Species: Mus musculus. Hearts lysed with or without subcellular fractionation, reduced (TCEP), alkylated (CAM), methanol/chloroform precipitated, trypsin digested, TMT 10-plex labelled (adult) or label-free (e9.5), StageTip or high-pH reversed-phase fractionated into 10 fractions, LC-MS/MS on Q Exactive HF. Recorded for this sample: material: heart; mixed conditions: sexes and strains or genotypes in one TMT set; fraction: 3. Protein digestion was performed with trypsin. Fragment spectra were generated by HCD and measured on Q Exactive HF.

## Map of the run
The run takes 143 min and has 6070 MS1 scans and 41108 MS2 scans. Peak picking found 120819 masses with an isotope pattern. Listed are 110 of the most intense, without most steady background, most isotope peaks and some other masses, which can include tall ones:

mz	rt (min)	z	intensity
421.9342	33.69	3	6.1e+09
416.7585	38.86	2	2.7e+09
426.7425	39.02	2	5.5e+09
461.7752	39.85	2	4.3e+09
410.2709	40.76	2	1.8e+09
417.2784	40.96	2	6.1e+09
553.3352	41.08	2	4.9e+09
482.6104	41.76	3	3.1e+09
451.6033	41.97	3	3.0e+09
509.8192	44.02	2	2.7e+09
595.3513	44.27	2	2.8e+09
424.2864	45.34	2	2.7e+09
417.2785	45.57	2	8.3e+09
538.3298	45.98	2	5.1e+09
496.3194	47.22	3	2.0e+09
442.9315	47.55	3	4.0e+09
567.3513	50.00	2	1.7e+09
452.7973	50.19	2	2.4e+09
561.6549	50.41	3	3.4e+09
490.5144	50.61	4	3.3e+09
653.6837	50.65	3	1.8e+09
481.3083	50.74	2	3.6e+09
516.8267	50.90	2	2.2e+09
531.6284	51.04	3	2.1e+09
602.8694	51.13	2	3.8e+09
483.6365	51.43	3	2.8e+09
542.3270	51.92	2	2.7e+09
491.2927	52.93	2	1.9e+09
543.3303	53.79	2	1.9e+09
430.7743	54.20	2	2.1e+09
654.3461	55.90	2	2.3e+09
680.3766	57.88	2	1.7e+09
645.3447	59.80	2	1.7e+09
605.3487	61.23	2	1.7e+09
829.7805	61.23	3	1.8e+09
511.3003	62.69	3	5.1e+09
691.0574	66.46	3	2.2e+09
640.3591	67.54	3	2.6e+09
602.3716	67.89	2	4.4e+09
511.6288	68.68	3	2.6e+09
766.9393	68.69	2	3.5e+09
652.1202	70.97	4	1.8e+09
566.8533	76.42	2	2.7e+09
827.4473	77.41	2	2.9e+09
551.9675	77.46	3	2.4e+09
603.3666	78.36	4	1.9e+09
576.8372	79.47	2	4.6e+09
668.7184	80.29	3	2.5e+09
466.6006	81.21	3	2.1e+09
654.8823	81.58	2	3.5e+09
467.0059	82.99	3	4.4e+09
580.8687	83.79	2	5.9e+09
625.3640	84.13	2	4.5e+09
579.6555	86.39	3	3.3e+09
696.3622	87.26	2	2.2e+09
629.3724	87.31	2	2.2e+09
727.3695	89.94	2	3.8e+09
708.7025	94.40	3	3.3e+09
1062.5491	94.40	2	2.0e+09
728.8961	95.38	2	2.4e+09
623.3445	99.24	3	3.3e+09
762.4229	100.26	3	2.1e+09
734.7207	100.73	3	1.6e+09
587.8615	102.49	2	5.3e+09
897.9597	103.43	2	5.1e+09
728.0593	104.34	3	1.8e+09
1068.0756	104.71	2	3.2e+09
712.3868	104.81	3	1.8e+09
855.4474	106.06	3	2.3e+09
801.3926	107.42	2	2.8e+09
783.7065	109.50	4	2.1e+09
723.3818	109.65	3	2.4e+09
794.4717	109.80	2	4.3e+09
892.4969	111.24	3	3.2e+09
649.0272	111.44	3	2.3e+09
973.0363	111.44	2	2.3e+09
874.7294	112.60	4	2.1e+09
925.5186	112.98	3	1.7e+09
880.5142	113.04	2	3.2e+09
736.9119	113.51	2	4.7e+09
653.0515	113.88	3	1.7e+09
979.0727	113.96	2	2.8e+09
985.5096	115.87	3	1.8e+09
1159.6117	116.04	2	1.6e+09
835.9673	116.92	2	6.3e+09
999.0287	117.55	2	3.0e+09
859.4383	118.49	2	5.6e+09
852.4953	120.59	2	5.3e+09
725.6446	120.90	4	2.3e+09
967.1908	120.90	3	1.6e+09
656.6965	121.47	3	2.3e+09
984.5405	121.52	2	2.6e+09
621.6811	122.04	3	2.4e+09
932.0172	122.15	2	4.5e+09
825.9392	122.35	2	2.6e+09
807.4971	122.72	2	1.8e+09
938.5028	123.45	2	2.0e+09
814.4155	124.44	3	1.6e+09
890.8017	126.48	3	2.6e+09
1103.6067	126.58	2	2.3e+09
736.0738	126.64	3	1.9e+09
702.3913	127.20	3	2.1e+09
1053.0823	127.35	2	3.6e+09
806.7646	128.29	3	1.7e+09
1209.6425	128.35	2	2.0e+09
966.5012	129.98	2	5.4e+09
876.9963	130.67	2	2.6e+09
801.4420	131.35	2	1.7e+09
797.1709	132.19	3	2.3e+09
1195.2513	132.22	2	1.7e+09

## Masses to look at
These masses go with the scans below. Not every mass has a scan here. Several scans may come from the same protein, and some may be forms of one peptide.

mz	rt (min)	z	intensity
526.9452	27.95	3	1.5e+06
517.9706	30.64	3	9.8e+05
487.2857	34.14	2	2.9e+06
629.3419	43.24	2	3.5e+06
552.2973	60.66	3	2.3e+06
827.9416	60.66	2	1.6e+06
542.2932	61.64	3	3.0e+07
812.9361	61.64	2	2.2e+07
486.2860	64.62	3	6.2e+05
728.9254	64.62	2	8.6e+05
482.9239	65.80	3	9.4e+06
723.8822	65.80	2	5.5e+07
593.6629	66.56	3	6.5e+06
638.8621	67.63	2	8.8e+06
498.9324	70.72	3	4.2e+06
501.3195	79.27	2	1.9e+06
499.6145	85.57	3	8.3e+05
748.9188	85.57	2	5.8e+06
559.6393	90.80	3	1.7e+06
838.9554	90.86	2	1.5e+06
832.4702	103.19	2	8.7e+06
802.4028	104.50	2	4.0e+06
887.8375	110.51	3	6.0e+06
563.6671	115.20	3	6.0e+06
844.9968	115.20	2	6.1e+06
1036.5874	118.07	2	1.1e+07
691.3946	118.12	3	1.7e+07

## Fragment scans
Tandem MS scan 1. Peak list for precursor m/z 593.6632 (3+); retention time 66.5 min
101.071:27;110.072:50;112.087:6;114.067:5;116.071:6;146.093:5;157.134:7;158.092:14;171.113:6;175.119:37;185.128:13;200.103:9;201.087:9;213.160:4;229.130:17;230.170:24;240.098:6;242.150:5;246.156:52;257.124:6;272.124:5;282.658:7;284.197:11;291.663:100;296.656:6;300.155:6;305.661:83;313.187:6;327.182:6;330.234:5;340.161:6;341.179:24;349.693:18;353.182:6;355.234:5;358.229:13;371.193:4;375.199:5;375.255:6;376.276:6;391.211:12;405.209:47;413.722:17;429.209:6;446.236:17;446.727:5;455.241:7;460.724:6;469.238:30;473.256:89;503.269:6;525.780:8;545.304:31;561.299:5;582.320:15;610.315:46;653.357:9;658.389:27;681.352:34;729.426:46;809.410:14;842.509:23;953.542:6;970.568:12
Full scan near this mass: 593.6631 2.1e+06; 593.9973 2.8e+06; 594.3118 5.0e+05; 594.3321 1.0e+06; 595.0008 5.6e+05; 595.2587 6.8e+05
Annotation: 175.119 y1+ +R | 246.156 y2+ +A | 375.199 y3+ +E | 446.236 y4+ +A | 545.304 y5+ +V | 658.389 y6+ +I | 729.426 y7+ +A | 842.509 y8+ +L | 970.568 y9+ +Q | 358.229 b1+ +[+229.1629]-Q | 473.256 b2+ +D | 610.315 b3+ +H | 305.661 b3++ | 681.352 b4+ +A | 341.179 b4++ | 809.410 b5+ +Q | 405.209 b5++ | 469.238 b6++ +Q | 525.780 b7++ +L | 561.299 b8++ +A | 158.092 y1-NH3+ | 229.130 y2-NH3+ | 429.209 y4-NH3+ | 953.542 y9-NH3+ | 455.241 b2-H2O+ | 296.656 b3-H2O++ | 460.724 b6-NH3++ | 330.234 a1+ | 582.320 a3+ | 653.357 a4+ | 157.134 int(LA-CO) | 171.113 int(VA) | 185.128 int(LA) | 200.103 int(AQ) | 201.087 int(AE) | 213.160 int(IV) | 242.150 int(QL) | 257.124 int(QQ) | 272.124 int(AEA) | 284.197 int(AIV) | 300.155 int(VAE) | 313.187 int(QLA) | 355.234 int(AIVA) | 371.193 int(VAEA) | 101.071 Imm-Q | 110.072 Imm-H | 112.087 Imm-R-NH3 | 230.170 cleaved tag
Plausible peptides:
1. [+229.1629]-QDHAQQLAIVAEAR (confidence 0.99)

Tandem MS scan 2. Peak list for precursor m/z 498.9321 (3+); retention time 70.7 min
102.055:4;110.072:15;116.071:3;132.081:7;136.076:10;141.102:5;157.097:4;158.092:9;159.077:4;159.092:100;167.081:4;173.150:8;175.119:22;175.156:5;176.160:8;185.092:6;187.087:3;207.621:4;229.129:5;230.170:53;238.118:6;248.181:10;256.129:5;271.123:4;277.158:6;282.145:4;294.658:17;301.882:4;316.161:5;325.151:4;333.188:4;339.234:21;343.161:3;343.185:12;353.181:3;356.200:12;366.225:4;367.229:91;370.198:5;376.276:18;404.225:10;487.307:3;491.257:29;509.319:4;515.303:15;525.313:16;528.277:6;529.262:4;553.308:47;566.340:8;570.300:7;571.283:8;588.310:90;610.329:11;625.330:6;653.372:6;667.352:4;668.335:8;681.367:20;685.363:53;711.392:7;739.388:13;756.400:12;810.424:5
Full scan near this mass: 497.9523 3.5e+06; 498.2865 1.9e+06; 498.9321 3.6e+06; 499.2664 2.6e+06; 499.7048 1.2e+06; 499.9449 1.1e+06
Annotation: 175.119 y1+ +R | 333.188 y3+ +SA | 404.225 y4+ +A | 491.257 y5+ +S | 588.310 y6+ +P | 294.658 y6++ | 685.363 y7+ +P | 343.185 y7++ | 756.400 y8+ +A | 367.229 b1+ +[+229.1629]-H | 553.308 b2+ +W | 277.158 b2++ | 739.388 b3+ +W | 370.198 b3++ | 810.424 b4+ +A | 158.092 y1-NH3+ | 229.129 y2-NH3+ | 316.161 y3-NH3+ | 570.300 y6-H2O+ | 571.283 y6-NH3+ | 667.352 y7-H2O+ | 668.335 y7-NH3+ | 339.234 a1+ | 525.313 a2+ | 711.392 a3+ | 157.097 int(PS-CO) | 159.077 int(SA) | 167.081 int(PS-H2O) | 185.092 int(PS) | 238.118 int(PSA-H2O) | 256.129 int(PSA) | 282.145 int(PPS) | 343.161 int(PSAS) | 353.181 int(APPS) | 110.072 Imm-H | 159.092 Imm-W | 230.170 cleaved tag
Plausible peptides:
1. [+229.1629]-HWWAPPSASAR (confidence 0.99)

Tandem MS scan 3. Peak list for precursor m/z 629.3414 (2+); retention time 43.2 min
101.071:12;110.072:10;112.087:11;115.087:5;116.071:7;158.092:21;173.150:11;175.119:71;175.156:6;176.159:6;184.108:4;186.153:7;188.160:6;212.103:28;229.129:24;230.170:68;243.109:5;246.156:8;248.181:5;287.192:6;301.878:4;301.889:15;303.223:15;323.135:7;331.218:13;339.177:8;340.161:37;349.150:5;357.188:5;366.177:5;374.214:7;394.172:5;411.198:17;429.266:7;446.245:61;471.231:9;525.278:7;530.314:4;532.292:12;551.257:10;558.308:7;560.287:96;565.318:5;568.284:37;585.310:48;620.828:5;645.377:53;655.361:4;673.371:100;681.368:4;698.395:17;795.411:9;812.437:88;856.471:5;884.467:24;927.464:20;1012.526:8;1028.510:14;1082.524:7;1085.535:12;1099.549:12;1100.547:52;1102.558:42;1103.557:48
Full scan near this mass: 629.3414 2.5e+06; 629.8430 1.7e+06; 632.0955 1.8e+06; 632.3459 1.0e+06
Annotation: 175.119 y1+ +R | 246.156 y2+ +A | 374.214 y3+ +Q | 585.310 y5+ +PN | 698.395 y6+ +L | 812.437 y7+ +N | 927.464 y8+ +D | 331.218 b1+ +[+229.1629]-T | 446.245 b2+ +D | 560.287 b3+ +N | 673.371 b4+ +L | 884.467 b6+ +PN | 1012.526 b7+ +Q | 158.092 y1-NH3+ | 229.129 y2-NH3+ | 357.188 y3-NH3+ | 471.231 y4-NH3+ | 568.284 y5-NH3+ | 681.368 y6-NH3+ | 795.411 y7-NH3+ | 655.361 b4-H2O+ | 303.223 a1+ | 532.292 a3+ | 645.377 a4+ | 856.471 a6+ | 620.828 p-NH3++ | 184.108 int(PN-CO) | 212.103 int(PN) | 243.109 int(NQ) | 340.161 int(PNQ) | 411.198 int(PNQA) | 101.071 Imm-Q | 112.087 Imm-R-NH3 | 230.170 cleaved tag
Plausible peptides:
1. [+229.1629]-TDNLPNQAR (confidence 0.99)

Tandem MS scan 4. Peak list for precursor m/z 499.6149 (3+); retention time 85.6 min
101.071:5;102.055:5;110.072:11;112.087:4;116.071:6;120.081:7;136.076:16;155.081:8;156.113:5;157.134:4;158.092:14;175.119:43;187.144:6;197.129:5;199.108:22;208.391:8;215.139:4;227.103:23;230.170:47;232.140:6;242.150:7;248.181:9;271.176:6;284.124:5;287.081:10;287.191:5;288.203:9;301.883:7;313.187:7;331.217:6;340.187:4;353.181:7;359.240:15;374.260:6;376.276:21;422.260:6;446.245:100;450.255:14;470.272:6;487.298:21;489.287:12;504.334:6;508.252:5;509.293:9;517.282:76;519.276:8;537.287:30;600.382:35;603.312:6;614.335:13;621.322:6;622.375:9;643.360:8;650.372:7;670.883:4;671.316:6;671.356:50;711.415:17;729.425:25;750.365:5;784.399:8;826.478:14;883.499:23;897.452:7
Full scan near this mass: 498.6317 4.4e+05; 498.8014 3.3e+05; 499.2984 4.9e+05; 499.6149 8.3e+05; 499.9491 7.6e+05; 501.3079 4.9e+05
Annotation: 175.119 y1+ +R | 288.203 y2+ +L | 359.240 y3+ +A | 487.298 y4+ +Q | 600.382 y5+ +L | 729.425 y6+ +E | 826.478 y7+ +P | 883.499 y8+ +G | 331.217 b1+ +[+229.1629]-T | 446.245 b2+ +D | 517.282 b3+ +A | 614.335 b4+ +P | 671.356 b5+ +G | 897.452 b7+ +PE | 158.092 y1-NH3+ | 271.176 y2-NH3+ | 470.272 y4-NH3+ | 711.415 y6-H2O+ | 489.287 a3+ | 643.360 a5+ | 155.081 int(PG) | 199.108 int(PE-CO) | 227.103 int(PE) | 242.150 int(LQ) | 284.124 int(DAP) | 313.187 int(LQA) | 340.187 int(PEL) | 101.071 Imm-Q | 102.055 Imm-E | 112.087 Imm-R-NH3 | 230.170 cleaved tag
Plausible peptides:
1. [+229.1629]-TDAPGPELQALR (confidence 0.99)

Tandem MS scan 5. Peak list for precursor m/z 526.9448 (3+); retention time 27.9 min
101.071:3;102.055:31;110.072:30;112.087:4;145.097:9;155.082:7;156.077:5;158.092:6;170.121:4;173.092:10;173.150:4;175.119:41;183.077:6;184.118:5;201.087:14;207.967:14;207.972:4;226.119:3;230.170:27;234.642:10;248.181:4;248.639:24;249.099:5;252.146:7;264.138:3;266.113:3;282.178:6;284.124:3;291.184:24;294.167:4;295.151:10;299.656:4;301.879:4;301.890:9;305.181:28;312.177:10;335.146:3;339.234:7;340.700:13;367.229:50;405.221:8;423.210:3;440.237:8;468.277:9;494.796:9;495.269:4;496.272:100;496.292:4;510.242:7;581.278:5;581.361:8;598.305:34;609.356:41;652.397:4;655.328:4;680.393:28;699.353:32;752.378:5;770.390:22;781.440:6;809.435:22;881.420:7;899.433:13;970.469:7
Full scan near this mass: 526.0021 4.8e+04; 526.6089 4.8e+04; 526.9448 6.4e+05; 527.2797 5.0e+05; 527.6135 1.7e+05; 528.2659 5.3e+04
Annotation: 175.119 y1+ +R | 312.177 y2+ +H | 440.237 y3+ +Q | 264.138 y4++ +S | 598.305 y5+ +A | 299.656 y5++ | 699.353 y6+ +T | 770.390 y7+ +A | 899.433 y8+ +E | 970.469 y9+ +A | 367.229 b1+ +[+229.1629]-H | 184.118 b1++ | 496.272 b2+ +E | 248.639 b2++ | 609.356 b3+ +L | 305.181 b3++ | 680.393 b4+ +A | 340.700 b4++ | 809.435 b5+ +E | 405.221 b5++ | 158.092 y1-NH3+ | 294.167 y2-H2O+ | 295.151 y2-NH3+ | 423.210 y3-NH3+ | 510.242 y4-NH3+ | 581.278 y5-NH3+ | 752.378 y7-H2O+ | 881.420 y8-H2O+ | 339.234 a1+ | 468.277 a2+ | 581.361 a3+ | 652.397 a4+ | 781.440 a5+ | 145.097 int(AT-CO) | 155.082 int(AT-H2O) | 173.092 int(AT) | 183.077 int(AE-H2O) | 201.087 int(AE) | 101.071 Imm-Q | 102.055 Imm-E | 110.072 Imm-H | 112.087 Imm-R-NH3 | 230.170 cleaved tag
Plausible peptides:
1. [+229.1629]-HELAEATASQHR (confidence 0.99)

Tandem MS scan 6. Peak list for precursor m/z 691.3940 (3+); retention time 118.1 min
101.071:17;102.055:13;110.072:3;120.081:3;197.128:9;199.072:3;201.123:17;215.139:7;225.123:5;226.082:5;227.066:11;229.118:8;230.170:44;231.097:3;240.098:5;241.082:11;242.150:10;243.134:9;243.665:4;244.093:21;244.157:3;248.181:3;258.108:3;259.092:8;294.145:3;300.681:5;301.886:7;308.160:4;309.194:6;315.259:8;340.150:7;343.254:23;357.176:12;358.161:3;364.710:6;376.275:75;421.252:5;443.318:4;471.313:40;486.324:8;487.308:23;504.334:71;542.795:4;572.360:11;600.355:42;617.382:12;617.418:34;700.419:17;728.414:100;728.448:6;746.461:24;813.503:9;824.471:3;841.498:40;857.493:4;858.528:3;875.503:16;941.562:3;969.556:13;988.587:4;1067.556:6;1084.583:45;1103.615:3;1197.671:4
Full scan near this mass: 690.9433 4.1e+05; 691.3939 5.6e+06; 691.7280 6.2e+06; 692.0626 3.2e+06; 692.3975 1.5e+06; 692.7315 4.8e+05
Annotation: 376.275 y1+ +K[+229.1629] | 504.334 y2+ +Q | 617.418 y3+ +L | 746.461 y4+ +E | 875.503 y5+ +E | 988.587 y6+ +L | 1103.615 y7+ +D | 343.254 b1+ +[+229.1629]-L | 471.313 b2+ +Q | 600.355 b3+ +E | 728.414 b4+ +Q | 841.498 b5+ +L | 969.556 b6+ +Q | 1084.583 b7+ +D | 1197.671 b8+ +L | 486.324 y2-H2O+ | 487.308 y2-NH3+ | 244.157 y2-NH3++ | 728.448 y4-H2O+ | 857.493 y5-H2O+ | 824.471 b5-NH3+ | 1067.556 b7-NH3+ | 315.259 a1+ | 443.318 a2+ | 572.360 a3+ | 700.419 a4+ | 813.503 a5+ | 941.562 a6+ | 201.123 int(DL-CO) | 215.139 int(LE-CO) | 225.123 int(LE-H2O) | 229.118 int(DL) | 231.097 int(EE-CO) | 240.098 int(QE-H2O) | 241.082 int(EE-H2O) | 242.150 int(QL) | 243.134 int(LE) | 244.093 int(QD) | 258.108 int(QE) | 259.092 int(EE) | 340.150 int(DLE-H2O) | 357.176 int(LQD) | 358.161 int(DLE) | 101.071 Imm-Q | 102.055 Imm-E | 230.170 cleaved tag
Plausible peptides:
1. [+229.1629]-LQEQLQDLEELQK[+229.1629] (confidence 0.99)

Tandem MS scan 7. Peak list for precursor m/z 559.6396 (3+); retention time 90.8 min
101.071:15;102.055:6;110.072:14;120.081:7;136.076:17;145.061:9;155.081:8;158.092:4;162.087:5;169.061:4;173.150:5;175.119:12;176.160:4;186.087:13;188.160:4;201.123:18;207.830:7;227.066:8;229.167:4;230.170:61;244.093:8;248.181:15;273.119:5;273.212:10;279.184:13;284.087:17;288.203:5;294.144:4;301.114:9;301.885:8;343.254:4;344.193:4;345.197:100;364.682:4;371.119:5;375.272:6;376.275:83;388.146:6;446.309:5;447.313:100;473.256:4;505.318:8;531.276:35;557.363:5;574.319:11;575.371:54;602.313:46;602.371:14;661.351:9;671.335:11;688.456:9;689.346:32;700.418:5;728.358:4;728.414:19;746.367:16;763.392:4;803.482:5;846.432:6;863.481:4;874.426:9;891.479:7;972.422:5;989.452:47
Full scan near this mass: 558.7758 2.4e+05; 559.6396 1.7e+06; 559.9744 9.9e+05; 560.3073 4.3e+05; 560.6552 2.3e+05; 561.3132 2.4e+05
Annotation: 376.275 y1+ +K[+229.1629] | 447.313 y2+ +A | 575.371 y3+ +Q | 688.456 y4+ +L | 803.482 y5+ +D | 345.197 b1+ +[+229.1629]-N[+0.9840] | 531.276 b2+ +W | 602.313 b3+ +A | 689.346 b4+ +S | 746.367 b5+ +G | 874.426 b6+ +Q | 989.452 b7+ +D | 557.363 y3-H2O+ | 671.335 b4-H2O+ | 728.358 b5-H2O+ | 972.422 b7-NH3+ | 574.319 a3+ | 661.351 a4+ | 846.432 a6+ | 145.061 int(SG) | 158.092 int(GQ-CO) | 186.087 int(GQ) | 244.093 int(QD) | 273.119 int(SGQ) | 301.114 int(GQD) | 388.146 int(SGQD) | 101.071 Imm-Q | 230.170 cleaved tag
Plausible peptides:
1. [+229.1629]-N[+0.9840]WASGQDLQAK[+229.1629] (confidence 0.99)

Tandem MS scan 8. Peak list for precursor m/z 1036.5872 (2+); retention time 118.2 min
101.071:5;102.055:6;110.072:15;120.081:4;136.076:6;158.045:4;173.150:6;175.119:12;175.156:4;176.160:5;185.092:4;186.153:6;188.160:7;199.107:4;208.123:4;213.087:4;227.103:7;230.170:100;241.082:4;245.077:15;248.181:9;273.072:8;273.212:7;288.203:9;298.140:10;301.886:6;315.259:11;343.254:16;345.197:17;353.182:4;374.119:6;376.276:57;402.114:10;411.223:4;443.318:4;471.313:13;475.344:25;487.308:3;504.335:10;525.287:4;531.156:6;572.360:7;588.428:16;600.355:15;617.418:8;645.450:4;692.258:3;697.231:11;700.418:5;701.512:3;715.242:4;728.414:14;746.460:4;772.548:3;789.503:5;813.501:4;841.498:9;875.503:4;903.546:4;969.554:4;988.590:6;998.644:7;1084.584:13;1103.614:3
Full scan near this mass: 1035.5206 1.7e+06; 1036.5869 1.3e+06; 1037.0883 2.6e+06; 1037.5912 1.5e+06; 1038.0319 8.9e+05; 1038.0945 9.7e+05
Same neutral mass as scan 6, in a different charge state and at about the same time. Recurring here: scan 6's b7+, y1+, y2+, y3+, y4+, y5+, y6+ and y7+.
Annotation: 376.276 y1+ +K[+229.1629] | 504.335 y2+ +Q | 617.418 y3+ +L | 746.460 y4+ +E | 875.503 y5+ +E | 988.590 y6+ +L | 1103.614 y7+ +D | 343.254 b1+ +[+229.1629]-L | 471.313 b2+ +Q | 600.355 b3+ +E | 728.414 b4+ +Q | 841.498 b5+ +L | 969.554 b6+ +Q | 1084.584 b7+ +D | 487.308 y2-NH3+ | 315.259 a1+ | 443.318 a2+ | 572.360 a3+ | 700.418 a4+ | 813.501 a5+ | 101.071 Imm-Q | 102.055 Imm-E | 230.170 cleaved tag
Plausible peptides:
1. [+229.1629]-LQEQLQDLEELQK[+229.1629] (confidence 0.99)

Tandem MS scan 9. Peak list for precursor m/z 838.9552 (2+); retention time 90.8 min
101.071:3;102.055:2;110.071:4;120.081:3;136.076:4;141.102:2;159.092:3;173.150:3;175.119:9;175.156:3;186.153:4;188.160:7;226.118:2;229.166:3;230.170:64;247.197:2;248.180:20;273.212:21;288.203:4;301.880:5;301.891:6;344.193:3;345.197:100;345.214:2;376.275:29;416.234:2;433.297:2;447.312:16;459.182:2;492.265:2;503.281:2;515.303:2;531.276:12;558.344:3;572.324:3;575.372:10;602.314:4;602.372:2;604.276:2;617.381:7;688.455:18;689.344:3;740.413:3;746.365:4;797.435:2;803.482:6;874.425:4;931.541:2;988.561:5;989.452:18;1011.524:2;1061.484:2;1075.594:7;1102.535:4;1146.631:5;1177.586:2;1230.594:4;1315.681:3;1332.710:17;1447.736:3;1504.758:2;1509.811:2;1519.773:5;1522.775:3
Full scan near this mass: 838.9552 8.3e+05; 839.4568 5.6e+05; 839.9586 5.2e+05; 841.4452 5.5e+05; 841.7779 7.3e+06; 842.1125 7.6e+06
Same neutral mass as scan 7, at another charge and at about the same time. Recurring here: scan 7's b5+, b6+, b7+, y1+, y2+, y3+, y4+ and y5+.
Annotation: 376.275 y1+ +K[+229.1629] | 447.312 y2+ +A | 575.372 y3+ +Q | 688.455 y4+ +L | 803.482 y5+ +D | 931.541 y6+ +Q | 988.561 y7+ +G | 1075.594 y8+ +S | 1146.631 y9+ +A | 1332.710 y10+ +W | 345.197 b1+ +[+229.1629]-N[+0.9840] | 531.276 b2+ +W | 602.314 b3+ +A | 689.344 b4+ +S | 746.365 b5+ +G | 874.425 b6+ +Q | 989.452 b7+ +D | 1102.535 b8+ +L | 1230.594 b9+ +Q | 558.344 y3-NH3+ | 1315.681 y10-NH3+ | 503.281 a2+ | 101.071 Imm-Q | 159.092 Imm-W | 230.170 cleaved tag
Plausible peptides:
1. [+229.1629]-N[+0.9840]WASGQDLQAK[+229.1629] (confidence 0.99)

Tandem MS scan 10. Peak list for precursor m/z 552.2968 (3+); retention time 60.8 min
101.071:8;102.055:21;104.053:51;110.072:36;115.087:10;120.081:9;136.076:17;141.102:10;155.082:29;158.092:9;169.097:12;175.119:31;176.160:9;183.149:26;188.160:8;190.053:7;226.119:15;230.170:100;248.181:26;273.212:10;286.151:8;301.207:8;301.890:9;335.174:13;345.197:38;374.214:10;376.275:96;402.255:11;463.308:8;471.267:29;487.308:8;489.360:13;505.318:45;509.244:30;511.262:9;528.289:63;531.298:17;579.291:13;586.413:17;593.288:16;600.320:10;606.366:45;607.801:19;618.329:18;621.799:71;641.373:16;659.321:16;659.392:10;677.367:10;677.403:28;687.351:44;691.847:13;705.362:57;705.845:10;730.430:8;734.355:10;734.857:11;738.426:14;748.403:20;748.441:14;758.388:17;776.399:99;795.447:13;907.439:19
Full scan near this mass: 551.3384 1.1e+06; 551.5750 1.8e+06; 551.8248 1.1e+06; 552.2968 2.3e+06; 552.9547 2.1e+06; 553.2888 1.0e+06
Annotation: 376.275 y1+ +K[+229.1629] | 505.318 y2+ +E | 606.366 y3+ +T | 677.403 y4+ +A | 748.441 y5+ +A | 301.207 b1+ +[+229.1629]-A | 402.255 b2+ +T | 531.298 b3+ +E | 618.329 b4+ +S | 705.362 b5+ +S | 776.399 b6+ +A | 907.439 b7+ +M | 487.308 y2-H2O+ | 659.392 y4-H2O+ | 730.430 y5-H2O+ | 600.320 b4-H2O+ | 687.351 b5-H2O+ | 758.388 b6-H2O+ | 273.212 a1+ | 677.367 a5+ | 748.403 a6+ | 102.055 Imm-E | 104.053 Imm-M | 230.170 cleaved tag
Plausible peptides:
1. [+229.1629]-ATESSAMAATEK[+229.1629] (confidence 0.99)

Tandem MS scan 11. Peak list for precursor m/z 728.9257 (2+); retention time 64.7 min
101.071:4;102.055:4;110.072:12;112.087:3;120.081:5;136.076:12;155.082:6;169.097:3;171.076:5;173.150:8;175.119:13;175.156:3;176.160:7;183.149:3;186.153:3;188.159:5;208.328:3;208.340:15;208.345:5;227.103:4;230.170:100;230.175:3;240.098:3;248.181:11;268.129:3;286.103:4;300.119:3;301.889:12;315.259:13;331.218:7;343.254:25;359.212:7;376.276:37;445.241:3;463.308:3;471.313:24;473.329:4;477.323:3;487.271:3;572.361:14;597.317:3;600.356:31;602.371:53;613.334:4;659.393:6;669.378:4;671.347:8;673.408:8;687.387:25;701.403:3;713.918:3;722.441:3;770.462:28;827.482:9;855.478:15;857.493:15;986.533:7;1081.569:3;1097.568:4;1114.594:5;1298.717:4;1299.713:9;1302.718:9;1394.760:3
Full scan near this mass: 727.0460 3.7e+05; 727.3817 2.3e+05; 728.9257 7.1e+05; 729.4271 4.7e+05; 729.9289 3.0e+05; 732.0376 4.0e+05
Annotation: 376.276 y1+ +K[+229.1629] | 602.371 y3+ +PE | 673.408 y4+ +A | 770.462 y5+ +P | 857.493 y6+ +S | 986.533 y7+ +E | 1114.594 y8+ +Q | 343.254 b1+ +[+229.1629]-L | 471.313 b2+ +Q | 600.356 b3+ +E | 687.387 b4+ +S | 855.478 b6+ +PA | 1081.569 b8+ +PE | 1097.568 y8-NH3+ | 669.378 b4-H2O+ | 315.259 a1+ | 572.361 a3+ | 659.393 a4+ | 827.482 a6+ | 169.097 int(PA) | 227.103 int(PE) | 101.071 Imm-Q | 102.055 Imm-E | 230.170 cleaved tag
Plausible peptides:
1. [+229.1629]-LQESPAPEK[+229.1629] (confidence 0.99)

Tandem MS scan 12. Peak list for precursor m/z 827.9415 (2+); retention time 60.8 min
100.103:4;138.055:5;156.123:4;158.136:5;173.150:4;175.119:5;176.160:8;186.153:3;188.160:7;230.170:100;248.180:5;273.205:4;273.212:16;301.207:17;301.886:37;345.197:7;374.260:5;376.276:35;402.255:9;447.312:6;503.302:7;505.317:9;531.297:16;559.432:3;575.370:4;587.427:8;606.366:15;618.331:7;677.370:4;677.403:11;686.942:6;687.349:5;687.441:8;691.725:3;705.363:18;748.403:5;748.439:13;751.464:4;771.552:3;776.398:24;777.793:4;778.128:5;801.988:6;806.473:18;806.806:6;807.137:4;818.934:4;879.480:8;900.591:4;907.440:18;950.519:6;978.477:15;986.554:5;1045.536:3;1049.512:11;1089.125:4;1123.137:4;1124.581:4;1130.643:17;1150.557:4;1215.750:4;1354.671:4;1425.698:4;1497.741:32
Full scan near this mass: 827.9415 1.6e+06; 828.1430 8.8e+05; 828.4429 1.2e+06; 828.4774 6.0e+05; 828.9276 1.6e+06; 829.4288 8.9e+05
Same neutral mass as scan 10, in a different charge state and at about the same time. Shared peaks include scan 10's b5+, b6+, b7+, y1+, y2+, y3+, y4+ and y5+.
Annotation: 376.276 y1+ +K[+229.1629] | 505.317 y2+ +E | 606.366 y3+ +T | 677.403 y4+ +A | 748.439 y5+ +A | 879.480 y6+ +M | 950.519 y7+ +A | 1124.581 y9+ +SS | 1354.671 y11+ +TE | 301.207 b1+ +[+229.1629]-A | 402.255 b2+ +T | 531.297 b3+ +E | 618.331 b4+ +S | 705.363 b5+ +S | 776.398 b6+ +A | 907.440 b7+ +M | 978.477 b8+ +A | 1049.512 b9+ +A | 1150.557 b10+ +T | 687.349 b5-H2O+ | 273.212 a1+ | 374.260 a2+ | 503.302 a3+ | 677.370 a5+ | 748.403 a6+ | 818.934 p-H2O++ | 230.170 cleaved tag
Plausible peptides:
1. [+229.1629]-ATESSAMAATEK[+229.1629] (confidence 0.99)

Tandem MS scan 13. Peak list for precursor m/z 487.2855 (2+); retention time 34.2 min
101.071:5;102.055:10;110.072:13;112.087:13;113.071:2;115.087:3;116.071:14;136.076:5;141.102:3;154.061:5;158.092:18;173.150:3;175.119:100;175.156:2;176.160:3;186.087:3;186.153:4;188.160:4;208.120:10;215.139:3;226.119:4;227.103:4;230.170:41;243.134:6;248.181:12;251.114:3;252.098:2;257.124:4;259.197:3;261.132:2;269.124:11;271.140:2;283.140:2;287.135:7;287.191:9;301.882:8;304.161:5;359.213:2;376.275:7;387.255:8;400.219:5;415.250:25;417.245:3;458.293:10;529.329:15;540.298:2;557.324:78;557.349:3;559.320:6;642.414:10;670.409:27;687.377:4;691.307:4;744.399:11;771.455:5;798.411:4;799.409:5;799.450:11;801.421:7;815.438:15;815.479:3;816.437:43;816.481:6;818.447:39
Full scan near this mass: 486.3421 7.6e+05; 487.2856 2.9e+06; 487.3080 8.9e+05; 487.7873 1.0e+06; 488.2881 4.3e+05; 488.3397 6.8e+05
Annotation: 175.119 y1+ +R | 304.161 y2+ +E | 417.245 y3+ +L | 559.320 y5+ +AA | 687.377 y6+ +Q | 287.191 b1+ +[+229.1629]-G | 415.250 b2+ +Q | 557.324 b4+ +AA | 670.409 b5+ +L | 799.450 b6+ +E | 158.092 y1-NH3+ | 287.135 y2-NH3+ | 400.219 y3-NH3+ | 540.298 b4-NH3+ | 259.197 a1+ | 387.255 a2+ | 458.293 a3+ | 529.329 a4+ | 642.414 a5+ | 771.455 a6+ | 215.139 int(LE-CO) | 243.134 int(LE) | 271.140 int(QAA) | 101.071 Imm-Q | 102.055 Imm-E | 112.087 Imm-R-NH3 | 230.170 cleaved tag
Plausible peptides:
1. [+229.1629]-GQAALER (confidence 0.90)

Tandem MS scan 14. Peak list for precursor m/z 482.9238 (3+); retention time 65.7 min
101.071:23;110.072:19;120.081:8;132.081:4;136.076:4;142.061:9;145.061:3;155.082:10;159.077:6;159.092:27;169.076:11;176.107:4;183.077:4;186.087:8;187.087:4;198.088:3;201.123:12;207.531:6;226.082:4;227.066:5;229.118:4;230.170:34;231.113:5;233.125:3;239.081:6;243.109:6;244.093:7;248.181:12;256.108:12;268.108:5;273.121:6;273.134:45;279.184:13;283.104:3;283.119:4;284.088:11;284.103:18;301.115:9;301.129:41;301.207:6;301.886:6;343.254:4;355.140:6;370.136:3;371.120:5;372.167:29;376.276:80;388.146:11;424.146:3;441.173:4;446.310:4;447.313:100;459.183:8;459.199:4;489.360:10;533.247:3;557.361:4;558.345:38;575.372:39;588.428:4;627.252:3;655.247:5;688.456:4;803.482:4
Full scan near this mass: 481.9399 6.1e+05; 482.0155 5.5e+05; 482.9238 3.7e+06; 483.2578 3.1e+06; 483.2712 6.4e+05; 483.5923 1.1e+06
Compared with scan 9, this peptide measures about 230.15 Da lighter. Shared peaks include scan 9's y1+, y2+, y3+, y4+ and y5+. Shifted by that mass: scan 9's b2+ to 301.129, b3+ to 372.167, b4+ to 459.199.
Annotation: 376.276 y1+ +K[+229.1629] | 447.313 y2+ +A | 575.372 y3+ +Q | 688.456 y4+ +L | 803.482 y5+ +D | 301.129 b2+ +NW | 372.167 b3+ +A | 459.199 b4+ +S | 557.361 y3-H2O+ | 558.345 y3-NH3+ | 283.119 b2-H2O+ | 284.103 b2-NH3+ | 355.140 b3-NH3+ | 627.252 b6-NH3+ | 273.134 a2+ | 145.061 int(SG) | 159.077 int(AS) | 186.087 int(GQ) | 201.123 int(DL-CO) | 229.118 int(DL) | 244.093 int(QD) | 273.121 int(SGQ) | 301.115 int(GQD) | 388.146 int(SGQD) | 101.071 Imm-Q | 159.092 Imm-W | 230.170 cleaved tag
Plausible peptides:
1. NWASGQDLQAK[+229.1629] (confidence 0.99)

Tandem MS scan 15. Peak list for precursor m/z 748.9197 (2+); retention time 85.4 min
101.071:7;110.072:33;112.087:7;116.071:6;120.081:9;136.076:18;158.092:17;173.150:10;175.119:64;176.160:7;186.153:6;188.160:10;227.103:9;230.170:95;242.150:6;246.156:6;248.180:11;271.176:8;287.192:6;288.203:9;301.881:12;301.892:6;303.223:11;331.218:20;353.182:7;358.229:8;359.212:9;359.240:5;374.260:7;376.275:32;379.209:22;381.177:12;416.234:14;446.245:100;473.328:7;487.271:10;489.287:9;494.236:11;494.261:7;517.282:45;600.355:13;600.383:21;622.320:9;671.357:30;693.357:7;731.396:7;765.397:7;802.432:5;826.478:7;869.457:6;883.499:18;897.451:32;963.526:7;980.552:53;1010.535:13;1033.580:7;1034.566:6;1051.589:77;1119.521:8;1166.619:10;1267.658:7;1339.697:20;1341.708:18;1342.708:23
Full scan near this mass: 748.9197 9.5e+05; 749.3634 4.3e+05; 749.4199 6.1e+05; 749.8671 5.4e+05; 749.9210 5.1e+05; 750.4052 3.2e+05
The same neutral mass as scan 4, in a different charge state and at about the same time. Shared peaks include that scan's b5+, b7+, y1+, y2+, y3+, y5+, y7+ and y8+.
Annotation: 175.119 y1+ +R | 288.203 y2+ +L | 359.240 y3+ +A | 600.383 y5+ +LQ | 826.478 y7+ +PE | 883.499 y8+ +G | 980.552 y9+ +P | 1051.589 y10+ +A | 1166.619 y11+ +D | 331.218 b1+ +[+229.1629]-T | 446.245 b2+ +D | 517.282 b3+ +A | 671.357 b5+ +PG | 897.451 b7+ +PE | 1010.535 b8+ +L | 158.092 y1-NH3+ | 271.176 y2-NH3+ | 963.526 y9-NH3+ | 1033.580 y10-H2O+ | 1034.566 y10-NH3+ | 303.223 a1+ | 489.287 a3+ | 869.457 a7+ | 227.103 int(PE) | 242.150 int(LQ) | 381.177 int(PGPE) | 494.261 int(PGPEL) | 622.320 int(PGPELQ) | 101.071 Imm-Q | 112.087 Imm-R-NH3 | 230.170 cleaved tag
Plausible peptides:
1. [+229.1629]-TDAPGPELQALR (confidence 0.99)

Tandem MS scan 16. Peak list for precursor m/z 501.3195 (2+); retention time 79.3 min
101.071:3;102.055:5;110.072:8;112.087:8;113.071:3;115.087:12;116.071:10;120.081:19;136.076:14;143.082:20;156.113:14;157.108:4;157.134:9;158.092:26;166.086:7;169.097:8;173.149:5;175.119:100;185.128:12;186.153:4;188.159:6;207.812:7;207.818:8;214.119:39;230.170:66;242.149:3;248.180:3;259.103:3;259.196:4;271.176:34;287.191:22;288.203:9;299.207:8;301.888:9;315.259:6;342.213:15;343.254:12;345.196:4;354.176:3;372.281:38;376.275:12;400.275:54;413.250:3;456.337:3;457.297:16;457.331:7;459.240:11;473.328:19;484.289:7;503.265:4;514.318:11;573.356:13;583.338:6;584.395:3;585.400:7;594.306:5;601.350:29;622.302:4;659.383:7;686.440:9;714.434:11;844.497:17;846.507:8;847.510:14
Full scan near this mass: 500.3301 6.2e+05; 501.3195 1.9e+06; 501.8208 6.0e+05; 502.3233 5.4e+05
Annotation: 175.119 y1+ +R | 288.203 y2+ +L | 659.383 y6+ | 343.254 b1+ +[+229.1629]-L | 400.275 b2+ +G | 514.318 b3+ +N | 601.350 b4+ +S | 714.434 b5+ +L | 157.108 y1-H2O+ | 158.092 y1-NH3+ | 271.176 y2-NH3+ | 583.338 b4-H2O+ | 315.259 a1+ | 372.281 a2+ | 573.356 a4+ | 686.440 a5+ | 259.103 int(GNS) | 112.087 Imm-R-NH3 | 230.170 cleaved tag
Plausible peptides:
1. [+229.1629]-LGNSLLR (confidence 0.95)

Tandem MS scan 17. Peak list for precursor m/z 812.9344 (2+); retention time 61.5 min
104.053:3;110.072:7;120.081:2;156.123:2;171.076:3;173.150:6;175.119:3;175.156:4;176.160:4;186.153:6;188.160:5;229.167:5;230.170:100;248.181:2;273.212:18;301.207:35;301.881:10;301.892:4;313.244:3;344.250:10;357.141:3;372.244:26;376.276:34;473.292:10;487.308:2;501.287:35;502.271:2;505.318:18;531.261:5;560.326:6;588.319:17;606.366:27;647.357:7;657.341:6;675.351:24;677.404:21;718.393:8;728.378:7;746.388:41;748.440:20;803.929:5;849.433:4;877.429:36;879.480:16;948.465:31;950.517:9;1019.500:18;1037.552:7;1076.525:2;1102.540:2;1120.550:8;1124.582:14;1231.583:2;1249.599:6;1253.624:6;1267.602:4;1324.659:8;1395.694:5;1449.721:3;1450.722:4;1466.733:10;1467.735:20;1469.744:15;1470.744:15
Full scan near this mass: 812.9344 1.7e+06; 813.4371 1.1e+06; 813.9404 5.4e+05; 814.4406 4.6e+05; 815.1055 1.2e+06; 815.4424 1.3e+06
Annotation: 376.276 y1+ +K[+229.1629] | 505.318 y2+ +E | 606.366 y3+ +T | 677.404 y4+ +A | 748.440 y5+ +A | 879.480 y6+ +M | 950.517 y7+ +A | 1037.552 y8+ +S | 1124.582 y9+ +S | 1253.624 y10+ +E | 1324.659 y11+ +A | 301.207 b1+ +[+229.1629]-A | 372.244 b2+ +A | 501.287 b3+ +E | 588.319 b4+ +S | 675.351 b5+ +S | 746.388 b6+ +A | 877.429 b7+ +M | 948.465 b8+ +A | 1019.500 b9+ +A | 1120.550 b10+ +T | 1249.599 b11+ +E | 487.308 y2-H2O+ | 657.341 b5-H2O+ | 728.378 b6-H2O+ | 1102.540 b10-H2O+ | 1231.583 b11-H2O+ | 273.212 a1+ | 344.250 a2+ | 473.292 a3+ | 560.326 a4+ | 647.357 a5+ | 718.393 a6+ | 849.433 a7+ | 803.929 p-H2O++ | 104.053 Imm-M | 230.170 cleaved tag
Plausible peptides:
1. [+229.1629]-AAESSAMAATEK[+229.1629] (confidence 0.99)

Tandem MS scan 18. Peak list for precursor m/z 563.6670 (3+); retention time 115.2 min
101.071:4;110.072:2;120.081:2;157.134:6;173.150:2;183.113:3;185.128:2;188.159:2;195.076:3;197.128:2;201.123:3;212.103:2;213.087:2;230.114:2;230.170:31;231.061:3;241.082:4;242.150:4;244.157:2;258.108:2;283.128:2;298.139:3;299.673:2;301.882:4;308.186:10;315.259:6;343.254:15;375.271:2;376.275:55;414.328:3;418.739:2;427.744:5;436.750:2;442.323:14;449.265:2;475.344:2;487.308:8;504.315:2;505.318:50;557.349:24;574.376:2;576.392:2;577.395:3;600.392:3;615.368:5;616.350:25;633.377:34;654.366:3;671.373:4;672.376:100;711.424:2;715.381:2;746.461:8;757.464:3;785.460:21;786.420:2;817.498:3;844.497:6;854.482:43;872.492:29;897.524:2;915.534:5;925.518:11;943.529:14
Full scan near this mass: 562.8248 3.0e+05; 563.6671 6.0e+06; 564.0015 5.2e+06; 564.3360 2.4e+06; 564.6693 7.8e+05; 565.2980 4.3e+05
Annotation: 376.275 y1+ +K[+229.1629] | 505.318 y2+ +E | 633.377 y3+ +Q | 746.461 y4+ +L | 817.498 y5+ +A | 343.254 b1+ +[+229.1629]-L | 442.323 b2+ +V | 557.349 b3+ +D | 672.376 b4+ +D | 785.460 b5+ +L | 872.492 b6+ +S | 943.529 b7+ +A | 487.308 y2-H2O+ | 244.157 y2-H2O++ | 615.368 y3-H2O+ | 616.350 y3-NH3+ | 308.186 y3-H2O++ | 654.366 b4-H2O+ | 854.482 b6-H2O+ | 925.518 b7-H2O+ | 315.259 a1+ | 414.328 a2+ | 757.464 a5+ | 844.497 a6+ | 915.534 a7+ | 157.134 int(AL-CO) | 183.113 int(LS-H2O) | 185.128 int(AL) | 201.123 int(LS) | 230.114 int(QE-CO) | 231.061 int(DD) | 242.150 int(LQ) | 258.108 int(QE) | 101.071 Imm-Q | 230.170 cleaved tag
Plausible peptides:
1. [+229.1629]-LVDDLSALQEK[+229.1629] (confidence 0.99)

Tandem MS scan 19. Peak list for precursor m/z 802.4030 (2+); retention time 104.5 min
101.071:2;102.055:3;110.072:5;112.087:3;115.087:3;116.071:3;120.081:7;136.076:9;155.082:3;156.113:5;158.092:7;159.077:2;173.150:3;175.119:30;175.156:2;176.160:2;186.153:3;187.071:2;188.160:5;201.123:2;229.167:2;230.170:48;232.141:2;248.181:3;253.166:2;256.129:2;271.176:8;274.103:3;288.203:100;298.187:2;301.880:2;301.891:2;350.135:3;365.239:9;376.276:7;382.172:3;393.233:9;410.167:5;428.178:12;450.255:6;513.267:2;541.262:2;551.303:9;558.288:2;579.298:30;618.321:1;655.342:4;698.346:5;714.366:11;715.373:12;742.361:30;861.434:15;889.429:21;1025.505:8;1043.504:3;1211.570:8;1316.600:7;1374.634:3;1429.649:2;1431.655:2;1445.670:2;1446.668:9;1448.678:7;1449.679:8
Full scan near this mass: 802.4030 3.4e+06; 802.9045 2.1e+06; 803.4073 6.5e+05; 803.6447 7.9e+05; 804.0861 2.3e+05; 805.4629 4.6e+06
Annotation: 175.119 y1+ +R | 288.203 y2+ +L | 618.321 y6+ | 715.373 y7+ +P | 1025.505 y9+ +YF | 1211.570 y11+ +GE | 393.233 b1+ +[+229.1629]-Y | 450.255 b2+ +G | 579.298 b3+ +E | 742.361 b4+ +Y | 889.429 b5+ +F | 1043.504 b7+ +PG | 1316.600 b10+ +TGD | 158.092 y1-NH3+ | 271.176 y2-NH3+ | 698.346 y7-NH3+ | 365.239 a1+ | 551.303 a3+ | 714.366 a4+ | 861.434 a5+ | 155.082 int(PG) | 159.077 int(GT) | 187.071 int(GE) | 256.129 int(PGT) | 274.103 int(TGD) | 350.135 int(GEY) | 428.178 int(PGTGD) | 541.262 int(PGTGDL) | 102.055 Imm-E | 112.087 Imm-R-NH3 | 120.081 Imm-F | 136.076 Imm-Y | 230.170 cleaved tag
Plausible peptides:
1. [+229.1629]-YGEYFPGTGDLR (confidence 0.99)

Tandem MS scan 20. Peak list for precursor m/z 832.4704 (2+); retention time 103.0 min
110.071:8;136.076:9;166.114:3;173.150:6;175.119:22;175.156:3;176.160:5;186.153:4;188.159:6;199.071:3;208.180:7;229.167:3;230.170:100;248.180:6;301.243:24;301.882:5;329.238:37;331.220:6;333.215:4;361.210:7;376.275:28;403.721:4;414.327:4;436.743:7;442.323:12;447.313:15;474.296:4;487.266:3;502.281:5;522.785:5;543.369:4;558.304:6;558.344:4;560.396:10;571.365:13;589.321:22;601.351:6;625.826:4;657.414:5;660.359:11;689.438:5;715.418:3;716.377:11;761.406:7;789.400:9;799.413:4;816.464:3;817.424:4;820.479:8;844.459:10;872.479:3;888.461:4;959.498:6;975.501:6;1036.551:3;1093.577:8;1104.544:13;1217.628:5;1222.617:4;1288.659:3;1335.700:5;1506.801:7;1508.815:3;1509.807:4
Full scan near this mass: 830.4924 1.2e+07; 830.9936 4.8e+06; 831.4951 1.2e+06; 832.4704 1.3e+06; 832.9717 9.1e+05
Annotation: 376.275 y1+ +K[+229.1629] | 447.313 y2+ +A | 560.396 y3+ +L | 689.438 y4+ +E | 820.479 y5+ +M | 1036.551 y7+ +SE | 1093.577 y8+ +G | 1222.617 y9+ +E | 1335.700 y10+ +I | 329.238 b1+ +[+229.1629]-V | 442.323 b2+ +I | 571.365 b3+ +E | 715.418 b5+ +GS | 844.459 b6+ +E | 975.501 b7+ +M | 1104.544 b8+ +E | 1217.628 b9+ +L | 1288.659 b10+ +A | 301.243 a1+ | 414.327 a2+ | 543.369 a3+ | 816.464 a6+ | 230.170 cleaved tag
Plausible peptides:
1. [+229.1629]-VIEGSEMELAK[+229.1629] (confidence 0.99)

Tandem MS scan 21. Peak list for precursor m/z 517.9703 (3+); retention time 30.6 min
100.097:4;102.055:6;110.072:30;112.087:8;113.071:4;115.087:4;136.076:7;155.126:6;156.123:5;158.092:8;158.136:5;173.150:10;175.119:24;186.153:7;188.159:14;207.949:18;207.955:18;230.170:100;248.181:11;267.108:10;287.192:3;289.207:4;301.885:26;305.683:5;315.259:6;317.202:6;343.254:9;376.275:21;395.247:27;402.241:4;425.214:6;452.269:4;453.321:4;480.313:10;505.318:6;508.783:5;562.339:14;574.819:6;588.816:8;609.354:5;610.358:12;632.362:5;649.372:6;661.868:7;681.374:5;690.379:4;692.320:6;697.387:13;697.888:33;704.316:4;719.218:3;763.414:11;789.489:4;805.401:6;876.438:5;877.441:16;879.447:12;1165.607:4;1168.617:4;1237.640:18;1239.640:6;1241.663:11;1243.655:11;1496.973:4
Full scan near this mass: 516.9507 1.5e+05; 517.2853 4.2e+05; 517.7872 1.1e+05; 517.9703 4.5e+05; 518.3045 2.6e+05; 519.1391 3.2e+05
Annotation: 376.275 y1+ +K[+229.1629] | 505.318 y2+ +E | 562.339 y3+ +G | 649.372 y4+ +S | 763.414 y5+ +N | 317.202 b1+ +[+229.1629]-S | 789.489 b3+ +K[+229.1629]D | 395.247 b3++ | 452.269 b4++ +N | 588.816 b7++ +SGE | 289.207 a1+ | 102.055 Imm-E | 230.170 cleaved tag
Plausible peptides:
1. [+229.1629]-SK[+229.1629]DNSGEK[+229.1629] (confidence 0.99)

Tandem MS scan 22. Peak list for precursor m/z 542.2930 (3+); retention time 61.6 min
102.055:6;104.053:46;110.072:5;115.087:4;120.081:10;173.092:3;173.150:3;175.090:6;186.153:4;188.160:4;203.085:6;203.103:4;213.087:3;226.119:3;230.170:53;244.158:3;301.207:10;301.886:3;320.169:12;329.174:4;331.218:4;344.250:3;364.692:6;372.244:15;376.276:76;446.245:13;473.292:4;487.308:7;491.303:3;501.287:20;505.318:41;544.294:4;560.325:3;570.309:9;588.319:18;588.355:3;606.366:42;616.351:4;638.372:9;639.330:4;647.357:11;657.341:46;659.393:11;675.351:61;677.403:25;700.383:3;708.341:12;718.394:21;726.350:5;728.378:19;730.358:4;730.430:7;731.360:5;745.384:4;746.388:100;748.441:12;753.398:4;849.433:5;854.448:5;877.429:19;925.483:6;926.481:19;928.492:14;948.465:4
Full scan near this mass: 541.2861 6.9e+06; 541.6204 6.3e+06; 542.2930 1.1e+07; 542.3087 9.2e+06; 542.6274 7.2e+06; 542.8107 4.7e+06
The same neutral mass as scan 17, in a different charge state and at about the same time. Shared peaks include that scan's b6+, b7+, b8+, y1+, y2+, y3+, y4+ and y5+.
Annotation: 376.276 y1+ +K[+229.1629] | 505.318 y2+ +E | 606.366 y3+ +T | 677.403 y4+ +A | 748.441 y5+ +A | 301.207 b1+ +[+229.1629]-A | 372.244 b2+ +A | 501.287 b3+ +E | 588.319 b4+ +S | 675.351 b5+ +S | 746.388 b6+ +A | 877.429 b7+ +M | 948.465 b8+ +A | 487.308 y2-H2O+ | 244.158 y2-H2O++ | 588.355 y3-H2O+ | 659.393 y4-H2O+ | 730.430 y5-H2O+ | 570.309 b4-H2O+ | 657.341 b5-H2O+ | 728.378 b6-H2O+ | 344.250 a2+ | 473.292 a3+ | 560.325 a4+ | 647.357 a5+ | 718.394 a6+ | 849.433 a7+ | 173.092 int(AT) | 175.090 int(AM-CO) | 203.085 int(AM) | 102.055 Imm-E | 104.053 Imm-M | 230.170 cleaved tag
Plausible peptides:
1. [+229.1629]-AAESSAMAATEK[+229.1629] (confidence 0.99)

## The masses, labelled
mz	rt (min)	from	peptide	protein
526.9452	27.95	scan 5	[+229.1629]-HELAEATASQHR	Numa1
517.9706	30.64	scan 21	[+229.1629]-SK[+229.1629]DNSGEK[+229.1629]	Hdac2
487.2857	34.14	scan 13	[+229.1629]-GQAALER	Rpl13a
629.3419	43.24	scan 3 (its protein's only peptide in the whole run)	[+229.1629]-TDNLPNQAR	Ptbp3 (rests on one peptide)
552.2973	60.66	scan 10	[+229.1629]-ATESSAMAATEK[+229.1629]	a variant or close relative of Ndufa7
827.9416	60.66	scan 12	[+229.1629]-ATESSAMAATEK[+229.1629]	a variant or close relative of Ndufa7
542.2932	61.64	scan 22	[+229.1629]-AAESSAMAATEK[+229.1629]	Ndufa7
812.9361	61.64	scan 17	[+229.1629]-AAESSAMAATEK[+229.1629]	Ndufa7
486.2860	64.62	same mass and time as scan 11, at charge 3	[+229.1629]-LQESPAPEK[+229.1629]	Numa1
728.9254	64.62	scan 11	[+229.1629]-LQESPAPEK[+229.1629]	Numa1
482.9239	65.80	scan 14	NWASGQDLQAK[+229.1629]	Ndufa7
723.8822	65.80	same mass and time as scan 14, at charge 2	NWASGQDLQAK[+229.1629]	Ndufa7
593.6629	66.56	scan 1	[+229.1629]-QDHAQQLAIVAEAR	Numa1
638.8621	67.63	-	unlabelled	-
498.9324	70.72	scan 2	[+229.1629]-HWWAPPSASAR	Lemd2
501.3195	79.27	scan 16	[+229.1629]-LGNSLLR	Numa1
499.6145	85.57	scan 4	[+229.1629]-TDAPGPELQALR	Numa1
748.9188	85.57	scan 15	[+229.1629]-TDAPGPELQALR	Numa1
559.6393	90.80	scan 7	[+229.1629]-N[+0.9840]WASGQDLQAK[+229.1629]	Ndufa7
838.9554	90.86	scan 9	[+229.1629]-N[+0.9840]WASGQDLQAK[+229.1629]	Ndufa7
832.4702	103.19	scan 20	[+229.1629]-VIEGSEMELAK[+229.1629]	Numa1
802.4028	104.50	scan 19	[+229.1629]-YGEYFPGTGDLR	Hdac2 (or a close relative)
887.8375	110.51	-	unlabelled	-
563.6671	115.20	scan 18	[+229.1629]-LVDDLSALQEK[+229.1629]	Numa1
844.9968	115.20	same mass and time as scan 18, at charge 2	[+229.1629]-LVDDLSALQEK[+229.1629]	Numa1
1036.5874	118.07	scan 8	[+229.1629]-LQEQLQDLEELQK[+229.1629]	Numa1
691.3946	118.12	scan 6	[+229.1629]-LQEQLQDLEELQK[+229.1629]	Numa1

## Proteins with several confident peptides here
- Scans 1, 4, 5, 6, 8, 11, 15, 16, 18 and 20: 8 peptides of Nuclear mitotic apparatus protein 1 (Numa1, E9Q7G0). These scans cover residues 87-97, 395-403, 573-586, 781-792, 885-895, 1111-1122, 1613-1625 and 2041-2047 of its 2094 residues.
- Scans 7, 9, 10, 12, 14, 17 and 22: 3 peptides of NADH dehydrogenase [ubiquinone] 1 alpha subcomplex subunit 7 (Ndufa7, Q9Z1P6) or of its close relatives.
- Scans 19 and 21: 2 peptides of Histone deacetylase 2 (Hdac2, P70288). These scans cover residues 202-213 and 467-474 of its 488 residues. 1 of the peptides could also come from a close relative.